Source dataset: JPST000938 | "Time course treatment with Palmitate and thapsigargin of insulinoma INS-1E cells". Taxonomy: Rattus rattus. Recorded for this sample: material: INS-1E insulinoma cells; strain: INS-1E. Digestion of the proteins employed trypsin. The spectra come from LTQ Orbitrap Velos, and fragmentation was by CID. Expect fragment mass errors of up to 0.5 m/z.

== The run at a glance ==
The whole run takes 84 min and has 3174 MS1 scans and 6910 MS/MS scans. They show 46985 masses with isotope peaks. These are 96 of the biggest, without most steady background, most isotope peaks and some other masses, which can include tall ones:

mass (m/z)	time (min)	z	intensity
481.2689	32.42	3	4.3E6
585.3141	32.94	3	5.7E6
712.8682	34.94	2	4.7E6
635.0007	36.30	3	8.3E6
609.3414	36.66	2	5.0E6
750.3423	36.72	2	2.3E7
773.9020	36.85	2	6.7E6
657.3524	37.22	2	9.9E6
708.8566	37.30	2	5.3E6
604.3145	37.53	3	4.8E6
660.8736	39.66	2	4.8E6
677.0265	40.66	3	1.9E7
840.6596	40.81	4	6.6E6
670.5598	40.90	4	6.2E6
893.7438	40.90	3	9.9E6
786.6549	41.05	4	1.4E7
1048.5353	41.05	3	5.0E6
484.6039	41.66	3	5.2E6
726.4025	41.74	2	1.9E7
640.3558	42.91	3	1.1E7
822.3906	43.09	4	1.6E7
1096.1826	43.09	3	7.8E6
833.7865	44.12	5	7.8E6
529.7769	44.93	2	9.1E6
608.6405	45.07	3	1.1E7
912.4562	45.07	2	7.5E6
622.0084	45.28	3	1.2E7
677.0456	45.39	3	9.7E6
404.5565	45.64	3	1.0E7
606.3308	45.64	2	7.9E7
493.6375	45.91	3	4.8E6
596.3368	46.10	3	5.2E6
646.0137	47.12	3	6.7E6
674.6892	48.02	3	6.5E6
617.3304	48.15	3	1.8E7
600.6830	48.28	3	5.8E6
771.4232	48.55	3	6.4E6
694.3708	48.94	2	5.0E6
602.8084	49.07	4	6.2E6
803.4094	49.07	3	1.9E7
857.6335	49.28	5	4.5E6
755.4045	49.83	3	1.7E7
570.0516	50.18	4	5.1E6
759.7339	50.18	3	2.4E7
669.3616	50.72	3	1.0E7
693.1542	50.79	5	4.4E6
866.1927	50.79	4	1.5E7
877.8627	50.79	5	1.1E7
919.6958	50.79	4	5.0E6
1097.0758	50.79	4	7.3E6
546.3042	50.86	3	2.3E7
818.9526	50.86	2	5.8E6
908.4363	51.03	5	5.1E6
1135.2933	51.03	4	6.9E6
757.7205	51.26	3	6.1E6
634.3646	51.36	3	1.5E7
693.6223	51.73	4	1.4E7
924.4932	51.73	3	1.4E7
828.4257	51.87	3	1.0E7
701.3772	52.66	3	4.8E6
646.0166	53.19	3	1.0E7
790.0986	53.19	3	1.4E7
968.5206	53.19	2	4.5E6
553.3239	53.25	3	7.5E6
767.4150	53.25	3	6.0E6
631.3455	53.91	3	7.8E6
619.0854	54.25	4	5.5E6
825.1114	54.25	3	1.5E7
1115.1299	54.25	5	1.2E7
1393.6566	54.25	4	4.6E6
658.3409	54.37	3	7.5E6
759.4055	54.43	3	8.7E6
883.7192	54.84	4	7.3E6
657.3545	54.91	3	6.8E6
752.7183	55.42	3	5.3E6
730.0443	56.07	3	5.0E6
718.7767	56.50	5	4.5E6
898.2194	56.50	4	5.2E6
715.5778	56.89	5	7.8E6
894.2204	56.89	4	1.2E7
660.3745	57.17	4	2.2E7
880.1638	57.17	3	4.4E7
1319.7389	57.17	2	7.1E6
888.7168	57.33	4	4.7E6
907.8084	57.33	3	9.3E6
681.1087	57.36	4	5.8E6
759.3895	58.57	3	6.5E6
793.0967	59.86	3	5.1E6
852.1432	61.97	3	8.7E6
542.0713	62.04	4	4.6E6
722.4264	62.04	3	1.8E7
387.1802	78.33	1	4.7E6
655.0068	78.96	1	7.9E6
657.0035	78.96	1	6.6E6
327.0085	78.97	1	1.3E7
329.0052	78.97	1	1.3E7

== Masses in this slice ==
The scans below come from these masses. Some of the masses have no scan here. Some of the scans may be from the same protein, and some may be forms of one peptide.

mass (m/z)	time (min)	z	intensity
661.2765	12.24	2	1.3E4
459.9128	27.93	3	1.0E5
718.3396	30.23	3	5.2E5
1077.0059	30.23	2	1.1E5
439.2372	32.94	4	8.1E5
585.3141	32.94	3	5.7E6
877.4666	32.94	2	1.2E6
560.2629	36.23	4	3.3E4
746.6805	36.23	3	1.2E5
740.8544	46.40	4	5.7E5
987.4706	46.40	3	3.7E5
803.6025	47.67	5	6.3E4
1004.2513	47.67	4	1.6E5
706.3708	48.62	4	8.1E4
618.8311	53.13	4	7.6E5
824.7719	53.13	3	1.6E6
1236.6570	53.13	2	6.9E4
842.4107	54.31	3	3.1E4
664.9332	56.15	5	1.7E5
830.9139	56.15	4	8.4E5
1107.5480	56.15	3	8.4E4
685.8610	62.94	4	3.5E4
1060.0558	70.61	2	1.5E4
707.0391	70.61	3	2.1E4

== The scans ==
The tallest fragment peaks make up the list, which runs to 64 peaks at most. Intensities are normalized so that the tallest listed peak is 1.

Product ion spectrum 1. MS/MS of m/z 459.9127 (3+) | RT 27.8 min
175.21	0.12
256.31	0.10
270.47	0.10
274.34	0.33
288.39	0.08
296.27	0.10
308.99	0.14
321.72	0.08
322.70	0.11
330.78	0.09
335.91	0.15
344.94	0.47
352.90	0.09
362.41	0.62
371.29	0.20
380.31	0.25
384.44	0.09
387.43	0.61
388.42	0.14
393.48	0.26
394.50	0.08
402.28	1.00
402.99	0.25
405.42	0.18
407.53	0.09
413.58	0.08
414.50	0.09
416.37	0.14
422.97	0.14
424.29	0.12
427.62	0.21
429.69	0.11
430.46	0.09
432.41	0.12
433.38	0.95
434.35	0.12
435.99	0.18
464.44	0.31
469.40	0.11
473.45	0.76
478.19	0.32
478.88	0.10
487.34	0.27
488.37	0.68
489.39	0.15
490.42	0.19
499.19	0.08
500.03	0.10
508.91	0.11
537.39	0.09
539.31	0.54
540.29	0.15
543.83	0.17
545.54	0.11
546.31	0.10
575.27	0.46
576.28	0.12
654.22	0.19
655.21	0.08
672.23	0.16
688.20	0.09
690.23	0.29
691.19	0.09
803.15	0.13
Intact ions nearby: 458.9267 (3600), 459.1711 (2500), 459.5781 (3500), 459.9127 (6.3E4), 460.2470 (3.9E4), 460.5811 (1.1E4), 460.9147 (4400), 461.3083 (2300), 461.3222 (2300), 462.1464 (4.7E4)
Peptide matches:
1) [+304.2054]-GAGTD[-18.0106]DSTLVR	45%
2) [+304.2054]-GAGTDD[-18.0106]STLVR	25%
3) [+304.2054]-GAGT[-18.0106]DDSTLVR	20%
The peaks do not settle the modification site.
Assignments for the leading candidate: [(402.28, "b6^2"), (433.38, "b2"), (473.45, "y9^2"), (488.37, "y4"), (362.41, "b1"), (387.43, "y3"), (344.94, "b5^2"), (575.27, "y5"), (274.34, "y2"), (490.42, "b3"), (405.42, "a2"), (489.39, "y4 13C"), (388.42, "y3 13C"), (576.28, "y5 13C"), (175.21, "y1"), (434.35, "b2 13C"), (508.91, "y10^2"), (256.31, "y2-H2O"), (288.39, "y5^2")]

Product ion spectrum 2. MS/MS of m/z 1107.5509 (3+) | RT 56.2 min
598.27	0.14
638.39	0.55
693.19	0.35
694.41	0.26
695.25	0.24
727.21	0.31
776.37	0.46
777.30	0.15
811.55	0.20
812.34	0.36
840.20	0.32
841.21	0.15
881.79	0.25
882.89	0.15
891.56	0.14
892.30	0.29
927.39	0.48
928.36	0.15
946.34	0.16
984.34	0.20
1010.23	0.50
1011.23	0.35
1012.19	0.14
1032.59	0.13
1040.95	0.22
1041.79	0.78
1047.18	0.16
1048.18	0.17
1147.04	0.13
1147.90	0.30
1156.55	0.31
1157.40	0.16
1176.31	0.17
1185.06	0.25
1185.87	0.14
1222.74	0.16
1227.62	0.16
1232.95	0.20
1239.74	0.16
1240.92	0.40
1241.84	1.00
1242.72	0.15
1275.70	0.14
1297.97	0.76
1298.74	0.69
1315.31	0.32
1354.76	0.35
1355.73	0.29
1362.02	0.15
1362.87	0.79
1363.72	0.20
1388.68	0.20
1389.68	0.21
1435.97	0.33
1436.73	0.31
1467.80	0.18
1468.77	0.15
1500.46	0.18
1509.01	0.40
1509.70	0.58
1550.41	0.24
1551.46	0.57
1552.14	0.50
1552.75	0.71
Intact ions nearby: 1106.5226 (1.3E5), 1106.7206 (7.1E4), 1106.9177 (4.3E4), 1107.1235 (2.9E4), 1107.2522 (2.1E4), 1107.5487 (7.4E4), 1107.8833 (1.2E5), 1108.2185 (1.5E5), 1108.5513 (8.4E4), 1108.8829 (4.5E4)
Peptide matches:
1) [+304.2054]-TATN[+0.9840]GHC[+57.0215]IDIYAC[+57.0215]ALDQTGLLEM[+15.9949]K[+304.2054]	90%
Assignments: [(1041.79, "b16^2"), (1297.97, "b21^2"), (1551.46, "b11"), (638.39, "b9^2"), (1010.23, "y6"), (927.39, "b14^2"), (776.37, "b11^2"), (1240.92, "b20^2"), (812.34, "b12^2"), (693.19, "b4"), (1011.23, "y6 13C"), (1354.76, "y9"), (1435.97, "b23^2"), (840.20, "y4"), (727.21, "y3"), (892.30, "b13^2"), (1355.73, "y9 13C"), (1389.68, "b10 13C"), (1388.68, "b10"), (984.34, "b15^2"), (1467.80, "y10"), (1047.18, "b7"), (1239.74, "y8"), (1468.77, "y10 13C"), (1362.02, "b22^2"), (841.21, "y4 13C"), (598.27, "y2"), (1147.04, "b18-H2O^2")]

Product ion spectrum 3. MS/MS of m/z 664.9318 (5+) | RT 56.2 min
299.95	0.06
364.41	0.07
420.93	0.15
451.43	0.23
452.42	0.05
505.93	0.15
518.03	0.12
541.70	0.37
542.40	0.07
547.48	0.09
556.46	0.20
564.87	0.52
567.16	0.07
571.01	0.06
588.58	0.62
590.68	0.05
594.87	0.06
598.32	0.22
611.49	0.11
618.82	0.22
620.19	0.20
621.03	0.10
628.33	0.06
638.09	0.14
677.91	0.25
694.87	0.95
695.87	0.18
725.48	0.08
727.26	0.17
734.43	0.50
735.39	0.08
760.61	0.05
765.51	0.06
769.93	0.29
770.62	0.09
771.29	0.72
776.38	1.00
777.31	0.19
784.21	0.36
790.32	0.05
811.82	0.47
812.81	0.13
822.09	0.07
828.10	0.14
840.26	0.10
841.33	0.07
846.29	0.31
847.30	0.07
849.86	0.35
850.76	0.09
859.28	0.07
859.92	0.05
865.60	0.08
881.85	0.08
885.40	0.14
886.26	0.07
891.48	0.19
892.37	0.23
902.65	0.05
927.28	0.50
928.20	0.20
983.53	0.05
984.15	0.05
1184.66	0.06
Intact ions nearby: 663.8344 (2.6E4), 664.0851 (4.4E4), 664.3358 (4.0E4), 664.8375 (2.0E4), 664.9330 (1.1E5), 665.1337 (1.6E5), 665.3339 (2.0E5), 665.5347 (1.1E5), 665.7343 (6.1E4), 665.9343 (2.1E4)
Same neutral mass as scan 2, at another charge and at about the same time. The peaks in common include that scan's b11^2, b13^2, b14^2, b15^2, y2, y3 and y4.
Peptide matches:
1) [+304.2054]-TATN[+0.9840]GHC[+57.0215]IDIYAC[+57.0215]ALDQTGLLEM[+15.9949]K[+304.2054]	80%
2) other	20%
Assignments: [(776.38, "b11^2"), (694.87, "b10^2"), (927.28, "b14^2"), (734.43, "y10^2"), (811.82, "b12^2"), (849.86, "y12^2"), (769.93, "y11^2"), (677.91, "y9^2"), (892.37, "b13^2"), (451.43, "y1"), (598.32, "y2"), (556.46, "y7^2"), (727.26, "y3"), (420.93, "y4^2"), (505.93, "y6^2"), (885.40, "y13^2"), (840.26, "y4"), (364.41, "y3^2"), (1184.66, "b19^2"), (299.95, "y2^2"), (452.42, "y1 13C"), (984.15, "b15^2")]

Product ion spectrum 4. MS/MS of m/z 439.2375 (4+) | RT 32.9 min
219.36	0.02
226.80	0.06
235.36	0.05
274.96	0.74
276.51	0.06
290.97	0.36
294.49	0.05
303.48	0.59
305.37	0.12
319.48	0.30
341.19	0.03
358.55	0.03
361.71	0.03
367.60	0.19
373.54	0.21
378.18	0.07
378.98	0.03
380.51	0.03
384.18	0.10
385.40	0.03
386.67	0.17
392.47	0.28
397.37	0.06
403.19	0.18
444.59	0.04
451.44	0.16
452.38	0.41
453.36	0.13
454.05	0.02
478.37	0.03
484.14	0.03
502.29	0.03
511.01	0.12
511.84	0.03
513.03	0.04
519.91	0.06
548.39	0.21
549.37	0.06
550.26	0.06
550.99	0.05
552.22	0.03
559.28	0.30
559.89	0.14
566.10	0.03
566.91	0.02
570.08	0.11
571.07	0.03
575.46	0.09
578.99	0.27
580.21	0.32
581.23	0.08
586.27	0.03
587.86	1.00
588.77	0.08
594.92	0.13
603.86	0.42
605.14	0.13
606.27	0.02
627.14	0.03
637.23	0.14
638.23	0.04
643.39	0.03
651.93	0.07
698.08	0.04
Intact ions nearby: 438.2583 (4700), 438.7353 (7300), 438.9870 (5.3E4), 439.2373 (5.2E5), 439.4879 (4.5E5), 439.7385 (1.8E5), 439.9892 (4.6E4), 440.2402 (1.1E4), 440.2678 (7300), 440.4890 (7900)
Peptide matches:
1) [+304.2054]-FQGPDN[+0.9840]GQGPK[+304.2054]	85%
2) [+304.2054]-FQGPDNGQ[+0.9840]GPK[+304.2054]	5%
The peaks do not settle the modification site.
Assignments for the leading candidate: [(587.86, "y9^2"), (274.96, "y2^2"), (303.48, "y3^2"), (603.86, "b9^2"), (452.38, "b1"), (580.21, "b2"), (559.28, "y8^2"), (548.39, "y2"), (451.44, "y1"), (637.23, "b3"), (594.92, "b9-H2O^2"), (605.14, "y3"), (511.01, "y7^2 or b7^2"), (575.46, "b8^2"), (581.23, "b2 13C"), (549.37, "y2 13C"), (638.23, "b3 13C"), (606.27, "y3 13C")]

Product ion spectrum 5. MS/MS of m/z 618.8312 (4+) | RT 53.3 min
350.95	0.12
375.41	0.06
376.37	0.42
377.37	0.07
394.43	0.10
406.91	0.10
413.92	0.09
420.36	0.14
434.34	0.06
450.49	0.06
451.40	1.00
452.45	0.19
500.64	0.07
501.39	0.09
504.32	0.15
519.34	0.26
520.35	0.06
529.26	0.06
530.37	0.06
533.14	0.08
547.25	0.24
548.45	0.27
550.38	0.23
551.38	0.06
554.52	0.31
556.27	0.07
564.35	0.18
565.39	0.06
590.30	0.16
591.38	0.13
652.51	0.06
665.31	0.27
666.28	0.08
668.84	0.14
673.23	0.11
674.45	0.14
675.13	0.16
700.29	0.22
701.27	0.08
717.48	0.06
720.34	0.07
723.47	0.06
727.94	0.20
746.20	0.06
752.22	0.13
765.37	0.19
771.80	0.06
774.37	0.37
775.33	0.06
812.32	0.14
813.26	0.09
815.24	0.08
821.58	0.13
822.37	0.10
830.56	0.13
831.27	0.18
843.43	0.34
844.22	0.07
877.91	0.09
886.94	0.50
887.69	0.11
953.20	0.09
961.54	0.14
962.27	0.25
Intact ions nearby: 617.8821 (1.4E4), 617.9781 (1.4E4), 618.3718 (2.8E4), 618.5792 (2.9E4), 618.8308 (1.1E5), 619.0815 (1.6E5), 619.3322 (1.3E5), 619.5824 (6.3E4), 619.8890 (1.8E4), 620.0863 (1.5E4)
Peptide matches:
1) [+304.2054]-APGAVSGSSGEVDELFDVK[+304.2054]	99%
Assignments: [(451.40, "y1"), (886.94, "y14^2"), (376.37, "b1"), (774.37, "b14^2"), (843.43, "y13^2"), (665.31, "y3"), (962.27, "b17^2"), (550.38, "y2"), (700.29, "b5"), (727.94, "y10^2"), (452.45, "y1 13C"), (812.32, "y4"), (406.91, "y4^2"), (813.26, "y4 13C"), (815.24, "y12^2"), (666.28, "y3 13C"), (701.27, "b5 13C"), (377.37, "b1 13C"), (529.26, "b10-H2O^2"), (652.51, "b12^2"), (551.38, "y2 13C")]

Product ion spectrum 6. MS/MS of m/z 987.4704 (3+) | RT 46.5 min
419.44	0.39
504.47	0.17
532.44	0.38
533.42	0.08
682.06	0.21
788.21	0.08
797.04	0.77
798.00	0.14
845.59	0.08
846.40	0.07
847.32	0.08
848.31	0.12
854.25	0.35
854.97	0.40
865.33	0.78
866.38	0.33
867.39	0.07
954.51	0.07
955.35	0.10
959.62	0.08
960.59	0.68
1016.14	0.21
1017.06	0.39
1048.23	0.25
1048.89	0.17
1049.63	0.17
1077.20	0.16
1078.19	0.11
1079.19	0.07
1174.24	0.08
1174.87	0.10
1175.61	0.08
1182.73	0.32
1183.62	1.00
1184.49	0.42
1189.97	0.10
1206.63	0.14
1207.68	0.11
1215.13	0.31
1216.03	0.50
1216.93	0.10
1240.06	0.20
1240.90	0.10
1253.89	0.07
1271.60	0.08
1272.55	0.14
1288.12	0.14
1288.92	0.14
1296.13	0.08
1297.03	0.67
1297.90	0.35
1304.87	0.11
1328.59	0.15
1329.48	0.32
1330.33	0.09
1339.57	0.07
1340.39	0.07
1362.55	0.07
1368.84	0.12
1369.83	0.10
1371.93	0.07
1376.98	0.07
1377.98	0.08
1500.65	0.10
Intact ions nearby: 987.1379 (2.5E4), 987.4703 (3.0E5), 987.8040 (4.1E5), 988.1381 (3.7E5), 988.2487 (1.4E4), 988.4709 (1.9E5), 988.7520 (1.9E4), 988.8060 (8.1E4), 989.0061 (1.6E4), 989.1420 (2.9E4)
Peptide matches:
1) [+304.2054]-NIPQM[+15.9949]SFDDTEREPDQTFSLNR	90%
Assignments: [(865.33, "y7"), (797.04, "y13^2"), (419.44, "b1"), (532.44, "b2"), (854.25, "y14^2"), (866.38, "y7 13C"), (1215.13, "y20^2"), (682.06, "y11^2"), (1048.89, "b15^2"), (504.47, "a2"), (1206.63, "y10"), (848.31, "y21^3 or y7-NH3"), (1368.84, "b9"), (1207.68, "y10 13C"), (1369.83, "b9 13C"), (845.59, "y14-H2O^2"), (533.42, "b2 13C"), (847.32, "y7-H2O"), (1362.55, "y11")]

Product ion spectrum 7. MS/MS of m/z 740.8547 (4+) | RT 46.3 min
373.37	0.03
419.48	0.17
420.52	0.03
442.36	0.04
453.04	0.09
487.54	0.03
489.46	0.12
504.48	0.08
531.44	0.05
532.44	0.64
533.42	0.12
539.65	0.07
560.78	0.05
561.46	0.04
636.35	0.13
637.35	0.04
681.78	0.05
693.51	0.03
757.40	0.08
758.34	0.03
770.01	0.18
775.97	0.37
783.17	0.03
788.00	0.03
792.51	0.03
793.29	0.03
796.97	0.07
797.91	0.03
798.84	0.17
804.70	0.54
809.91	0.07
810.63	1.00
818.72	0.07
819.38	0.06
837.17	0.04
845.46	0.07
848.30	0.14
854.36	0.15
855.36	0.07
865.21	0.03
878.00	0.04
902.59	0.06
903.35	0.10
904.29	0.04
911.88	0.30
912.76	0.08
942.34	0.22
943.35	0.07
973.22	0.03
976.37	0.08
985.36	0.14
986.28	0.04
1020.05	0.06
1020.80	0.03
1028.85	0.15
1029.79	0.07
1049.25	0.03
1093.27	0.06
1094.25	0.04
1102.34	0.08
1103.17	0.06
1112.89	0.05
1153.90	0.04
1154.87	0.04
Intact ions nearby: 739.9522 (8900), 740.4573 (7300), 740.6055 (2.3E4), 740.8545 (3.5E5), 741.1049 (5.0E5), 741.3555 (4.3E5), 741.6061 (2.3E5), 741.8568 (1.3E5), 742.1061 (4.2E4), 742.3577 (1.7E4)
The same neutral mass as scan 6, in a different charge state and at about the same time. Recurring here: scan 6's b1, b2, y13^2 and y14^2.
Peptide matches:
1) [+304.2054]-NIPQM[+15.9949]SFDDTEREPDQTFSLNR	99%
Assignments: [(810.63, "y20^3"), (532.44, "b2"), (804.70, "y20-H2O^3"), (911.88, "y15^2"), (942.34, "b13^2"), (419.48, "b1"), (1028.85, "y17^2"), (854.36, "y14^2"), (985.36, "y16^2"), (848.30, "y21^3"), (636.35, "y5"), (533.42, "b2 13C"), (489.46, "y4"), (453.04, "b5^2"), (1102.34, "y18^2"), (757.40, "b4"), (504.48, "a2"), (796.97, "y13^2"), (637.35, "y5 13C"), (878.00, "b12^2"), (758.34, "b4 13C"), (420.52, "b1 13C")]

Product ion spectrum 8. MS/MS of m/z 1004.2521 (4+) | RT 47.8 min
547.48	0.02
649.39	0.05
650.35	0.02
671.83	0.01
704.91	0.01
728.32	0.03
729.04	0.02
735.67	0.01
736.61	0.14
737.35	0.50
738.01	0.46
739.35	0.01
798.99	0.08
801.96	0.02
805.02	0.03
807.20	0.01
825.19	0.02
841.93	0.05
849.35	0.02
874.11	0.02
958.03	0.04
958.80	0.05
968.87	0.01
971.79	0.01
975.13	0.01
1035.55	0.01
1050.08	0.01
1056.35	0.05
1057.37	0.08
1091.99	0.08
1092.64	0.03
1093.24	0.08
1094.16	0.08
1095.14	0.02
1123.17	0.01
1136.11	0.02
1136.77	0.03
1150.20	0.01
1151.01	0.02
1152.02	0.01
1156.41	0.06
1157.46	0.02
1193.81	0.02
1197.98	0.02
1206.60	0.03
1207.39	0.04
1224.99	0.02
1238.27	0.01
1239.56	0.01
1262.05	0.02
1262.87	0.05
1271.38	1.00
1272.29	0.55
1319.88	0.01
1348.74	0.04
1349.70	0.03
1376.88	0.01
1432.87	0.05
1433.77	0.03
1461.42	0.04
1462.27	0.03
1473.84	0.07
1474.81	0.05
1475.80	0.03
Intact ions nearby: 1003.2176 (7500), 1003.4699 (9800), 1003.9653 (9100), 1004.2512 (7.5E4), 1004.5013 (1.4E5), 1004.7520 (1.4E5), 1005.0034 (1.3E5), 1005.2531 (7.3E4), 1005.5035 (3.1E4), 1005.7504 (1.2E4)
Peptide matches:
1) [+304.2054]-GAETLQAEEDPGHM[+15.9949]EPVAQTEPPEGPFLSPTK[+304.2054]	90%
Assignments: [(1271.38, "b21^2"), (737.35, "y11^2"), (736.61, "y4"), (1091.99, "b18^2"), (1473.84, "y11"), (649.39, "y3"), (1474.81, "y11 13C"), (1432.87, "b24^2"), (1461.42, "b25^2"), (1348.74, "b10"), (1206.60, "b20^2"), (1349.70, "b10 13C"), (650.35, "y3 13C")]

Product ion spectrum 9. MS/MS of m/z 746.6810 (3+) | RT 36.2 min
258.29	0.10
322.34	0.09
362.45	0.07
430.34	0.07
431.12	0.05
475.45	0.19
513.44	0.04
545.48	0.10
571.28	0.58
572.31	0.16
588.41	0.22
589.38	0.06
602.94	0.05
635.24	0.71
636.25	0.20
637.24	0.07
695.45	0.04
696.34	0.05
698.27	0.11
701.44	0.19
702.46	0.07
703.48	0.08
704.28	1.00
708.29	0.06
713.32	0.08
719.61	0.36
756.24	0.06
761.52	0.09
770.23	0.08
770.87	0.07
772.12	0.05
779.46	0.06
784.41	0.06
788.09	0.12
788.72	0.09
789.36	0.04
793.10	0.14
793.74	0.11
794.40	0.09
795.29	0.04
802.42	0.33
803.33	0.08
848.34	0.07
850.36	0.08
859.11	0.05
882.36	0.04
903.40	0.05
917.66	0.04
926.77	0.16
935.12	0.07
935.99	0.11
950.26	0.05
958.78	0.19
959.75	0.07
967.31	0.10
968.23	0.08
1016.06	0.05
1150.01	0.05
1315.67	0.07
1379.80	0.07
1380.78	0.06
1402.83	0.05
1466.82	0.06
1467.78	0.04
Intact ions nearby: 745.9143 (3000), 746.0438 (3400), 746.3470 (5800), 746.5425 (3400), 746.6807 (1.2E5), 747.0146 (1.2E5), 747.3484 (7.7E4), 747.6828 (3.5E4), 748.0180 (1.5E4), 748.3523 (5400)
Peptide matches:
1) [+304.2054]-GIIIM[+15.9949]GEDDDSHPSEM[+15.9949]R	99%
Assignments: [(635.24, "y5"), (802.42, "b12^2"), (588.41, "b3"), (636.25, "y5 13C"), (701.44, "b4"), (958.78, "b15^2"), (475.45, "b2"), (545.48, "y9^2"), (322.34, "y2"), (1379.80, "b10"), (430.34, "y7^2"), (702.46, "b4 13C"), (848.34, "b5"), (1380.78, "b10 13C"), (1466.82, "b11"), (589.38, "b3 13C"), (602.94, "y10^2"), (882.36, "y15^2"), (1467.78, "b11 13C")]

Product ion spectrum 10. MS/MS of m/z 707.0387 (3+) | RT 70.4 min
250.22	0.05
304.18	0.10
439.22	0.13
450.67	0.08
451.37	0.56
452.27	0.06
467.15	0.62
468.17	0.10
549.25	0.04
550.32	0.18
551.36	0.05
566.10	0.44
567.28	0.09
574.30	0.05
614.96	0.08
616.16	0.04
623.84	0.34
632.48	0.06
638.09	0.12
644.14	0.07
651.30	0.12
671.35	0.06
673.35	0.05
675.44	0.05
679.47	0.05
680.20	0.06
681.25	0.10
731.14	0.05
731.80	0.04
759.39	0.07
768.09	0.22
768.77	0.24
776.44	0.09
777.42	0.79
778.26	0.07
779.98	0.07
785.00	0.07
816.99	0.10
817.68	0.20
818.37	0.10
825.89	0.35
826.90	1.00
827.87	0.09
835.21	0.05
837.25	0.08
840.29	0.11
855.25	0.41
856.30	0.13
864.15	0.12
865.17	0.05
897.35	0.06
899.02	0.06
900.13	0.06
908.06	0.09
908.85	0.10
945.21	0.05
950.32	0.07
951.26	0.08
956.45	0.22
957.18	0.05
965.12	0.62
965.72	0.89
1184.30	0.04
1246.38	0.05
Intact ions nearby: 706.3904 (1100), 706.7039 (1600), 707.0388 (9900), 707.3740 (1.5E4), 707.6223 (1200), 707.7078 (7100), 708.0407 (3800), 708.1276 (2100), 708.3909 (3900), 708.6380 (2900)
Peptide matches:
1) [+42.0106]-M[+15.9949]NYVGQLAETVFGTVK[+304.2054]	99%
Assignments: [(826.90, "y13^2"), (965.72, "y15^2"), (777.42, "y12^2"), (467.15, "b3"), (451.37, "y1"), (566.10, "b4"), (855.25, "y5"), (825.89, "b15-H2O^2"), (623.84, "b11-H2O^2"), (956.45, "y15-H2O^2"), (550.32, "y2"), (856.30, "y5 13C"), (651.30, "y3"), (864.15, "b7"), (818.37, "y13-NH3^2 or y13-H2O^2"), (908.85, "y14^2"), (304.18, "b2"), (776.44, "b14-H2O^2"), (567.28, "b4 13C"), (837.25, "y5-H2O"), (452.27, "y1 13C"), (1246.38, "b11-H2O"), (865.17, "b7 13C"), (574.30, "b10-H2O^2"), (551.36, "y2 13C")]

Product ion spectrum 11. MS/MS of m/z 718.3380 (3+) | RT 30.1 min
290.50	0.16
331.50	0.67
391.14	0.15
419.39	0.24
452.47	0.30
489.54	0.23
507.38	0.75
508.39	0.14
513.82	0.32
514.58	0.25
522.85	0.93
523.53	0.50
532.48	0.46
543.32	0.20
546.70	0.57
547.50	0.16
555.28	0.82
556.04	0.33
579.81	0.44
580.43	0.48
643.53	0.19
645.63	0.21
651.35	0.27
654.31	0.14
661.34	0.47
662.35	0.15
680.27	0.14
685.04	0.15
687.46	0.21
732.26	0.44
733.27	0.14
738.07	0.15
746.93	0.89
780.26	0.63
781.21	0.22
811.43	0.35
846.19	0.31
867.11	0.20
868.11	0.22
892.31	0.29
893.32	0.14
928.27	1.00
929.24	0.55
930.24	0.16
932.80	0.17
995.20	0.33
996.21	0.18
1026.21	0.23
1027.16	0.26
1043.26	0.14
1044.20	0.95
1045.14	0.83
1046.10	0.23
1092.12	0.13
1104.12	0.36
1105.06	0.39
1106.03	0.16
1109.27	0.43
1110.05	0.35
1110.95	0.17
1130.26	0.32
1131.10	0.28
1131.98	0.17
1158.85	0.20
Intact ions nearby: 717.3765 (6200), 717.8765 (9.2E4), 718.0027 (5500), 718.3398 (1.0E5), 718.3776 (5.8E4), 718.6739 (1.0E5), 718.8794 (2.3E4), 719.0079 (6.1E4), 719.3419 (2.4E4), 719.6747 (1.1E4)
Peptide matches:
1) [+304.2054]-M[+15.9949]QAESQNPTNAELEDR	99%
Assignments: [(1044.20, "y9"), (522.85, "y9^2"), (746.93, "b11^2"), (780.26, "b4"), (661.34, "y5"), (579.81, "y10^2"), (732.26, "y6"), (1109.27, "b7"), (811.43, "b12^2"), (995.20, "b6"), (846.19, "y7"), (651.35, "b3"), (868.11, "b13^2"), (781.21, "b4 13C"), (687.46, "y12^2"), (867.11, "b5"), (996.21, "b6 13C"), (932.80, "b14^2"), (662.35, "y5 13C"), (654.31, "b9^2"), (733.27, "y6 13C")]

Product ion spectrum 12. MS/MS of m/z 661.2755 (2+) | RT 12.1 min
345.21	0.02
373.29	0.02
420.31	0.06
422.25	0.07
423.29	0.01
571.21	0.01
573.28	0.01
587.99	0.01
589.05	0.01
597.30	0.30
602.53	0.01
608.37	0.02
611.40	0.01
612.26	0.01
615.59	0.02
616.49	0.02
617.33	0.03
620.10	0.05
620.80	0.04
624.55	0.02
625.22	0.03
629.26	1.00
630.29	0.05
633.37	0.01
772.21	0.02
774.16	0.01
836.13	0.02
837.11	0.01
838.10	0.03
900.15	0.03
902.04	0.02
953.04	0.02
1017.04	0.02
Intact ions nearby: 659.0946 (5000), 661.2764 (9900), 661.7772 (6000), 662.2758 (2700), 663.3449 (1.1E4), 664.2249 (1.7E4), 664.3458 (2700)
Peptide matches:
1) [+304.2054]-DM[+15.9949]AM[+15.9949]DSC[+57.0215]R	90%
Assignments: [(422.25, "y3"), (420.31, "b1"), (620.10, "b3-H2O"), (900.15, "b5"), (423.29, "y3 13C")]

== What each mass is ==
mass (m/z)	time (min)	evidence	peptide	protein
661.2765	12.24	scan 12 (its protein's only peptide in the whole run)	[+304.2054]-DM[+15.9949]AM[+15.9949]DSC[+57.0215]R	Plod3 (rests on one peptide)
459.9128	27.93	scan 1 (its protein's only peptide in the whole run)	[+304.2054]-GAGTD[-18.0106]DSTLVR (site uncertain)	Anxa7 (rests on one peptide)
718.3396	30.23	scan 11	[+304.2054]-M[+15.9949]QAESQNPTNAELEDR	Tnks1bp1
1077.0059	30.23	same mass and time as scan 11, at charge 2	[+304.2054]-M[+15.9949]QAESQNPTNAELEDR	Tnks1bp1
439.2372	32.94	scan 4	[+304.2054]-FQGPDN[+0.9840]GQGPK[+304.2054] (site uncertain)	Txnl1
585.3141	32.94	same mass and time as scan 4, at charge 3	[+304.2054]-FQGPDN[+0.9840]GQGPK[+304.2054] (site uncertain)	Txnl1
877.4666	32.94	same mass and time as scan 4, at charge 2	[+304.2054]-FQGPDN[+0.9840]GQGPK[+304.2054] (site uncertain)	Txnl1
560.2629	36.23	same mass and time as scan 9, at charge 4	[+304.2054]-GIIIM[+15.9949]GEDDDSHPSEM[+15.9949]R	Pithd1
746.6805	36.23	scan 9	[+304.2054]-GIIIM[+15.9949]GEDDDSHPSEM[+15.9949]R	Pithd1
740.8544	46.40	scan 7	[+304.2054]-NIPQM[+15.9949]SFDDTEREPDQTFSLNR	Pithd1
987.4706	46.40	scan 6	[+304.2054]-NIPQM[+15.9949]SFDDTEREPDQTFSLNR	Pithd1
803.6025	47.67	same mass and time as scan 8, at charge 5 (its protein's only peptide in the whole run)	[+304.2054]-GAETLQAEEDPGHM[+15.9949]EPVAQTEPPEGPFLSPTK[+304.2054]	Polr1g (rests on one peptide)
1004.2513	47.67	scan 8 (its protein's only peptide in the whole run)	[+304.2054]-GAETLQAEEDPGHM[+15.9949]EPVAQTEPPEGPFLSPTK[+304.2054]	Polr1g (rests on one peptide)
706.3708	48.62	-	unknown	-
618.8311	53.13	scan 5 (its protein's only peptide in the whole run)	[+304.2054]-APGAVSGSSGEVDELFDVK[+304.2054]	Coatomer subunit epsilon (A6KA60) (rests on one peptide)
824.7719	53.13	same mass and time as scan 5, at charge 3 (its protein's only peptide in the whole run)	[+304.2054]-APGAVSGSSGEVDELFDVK[+304.2054]	Coatomer subunit epsilon (A6KA60) (rests on one peptide)
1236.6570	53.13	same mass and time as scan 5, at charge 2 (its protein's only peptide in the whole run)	[+304.2054]-APGAVSGSSGEVDELFDVK[+304.2054]	Coatomer subunit epsilon (A6KA60) (rests on one peptide)
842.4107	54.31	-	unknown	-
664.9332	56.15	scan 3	[+304.2054]-TATN[+0.9840]GHC[+57.0215]IDIYAC[+57.0215]ALDQTGLLEM[+15.9949]K[+304.2054] (uncertain)	Sec23b, if the peptide is right
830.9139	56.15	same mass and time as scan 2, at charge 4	[+304.2054]-TATN[+0.9840]GHC[+57.0215]IDIYAC[+57.0215]ALDQTGLLEM[+15.9949]K[+304.2054]	Sec23b
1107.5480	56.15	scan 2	[+304.2054]-TATN[+0.9840]GHC[+57.0215]IDIYAC[+57.0215]ALDQTGLLEM[+15.9949]K[+304.2054]	Sec23b
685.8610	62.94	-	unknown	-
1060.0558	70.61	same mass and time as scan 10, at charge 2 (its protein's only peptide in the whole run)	[+42.0106]-M[+15.9949]NYVGQLAETVFGTVK[+304.2054]	Lpin3 (rests on one peptide)
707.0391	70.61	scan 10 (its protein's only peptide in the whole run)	[+42.0106]-M[+15.9949]NYVGQLAETVFGTVK[+304.2054]	Lpin3 (rests on one peptide)

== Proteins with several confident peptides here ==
- Scans 6, 7 and 9: 2 peptides of PITH domain-containing protein 1 (Pithd1, A0A8I6AJ04, Rattus norvegicus). These scans cover residues 133-149 and 153-174 of its 254 residues.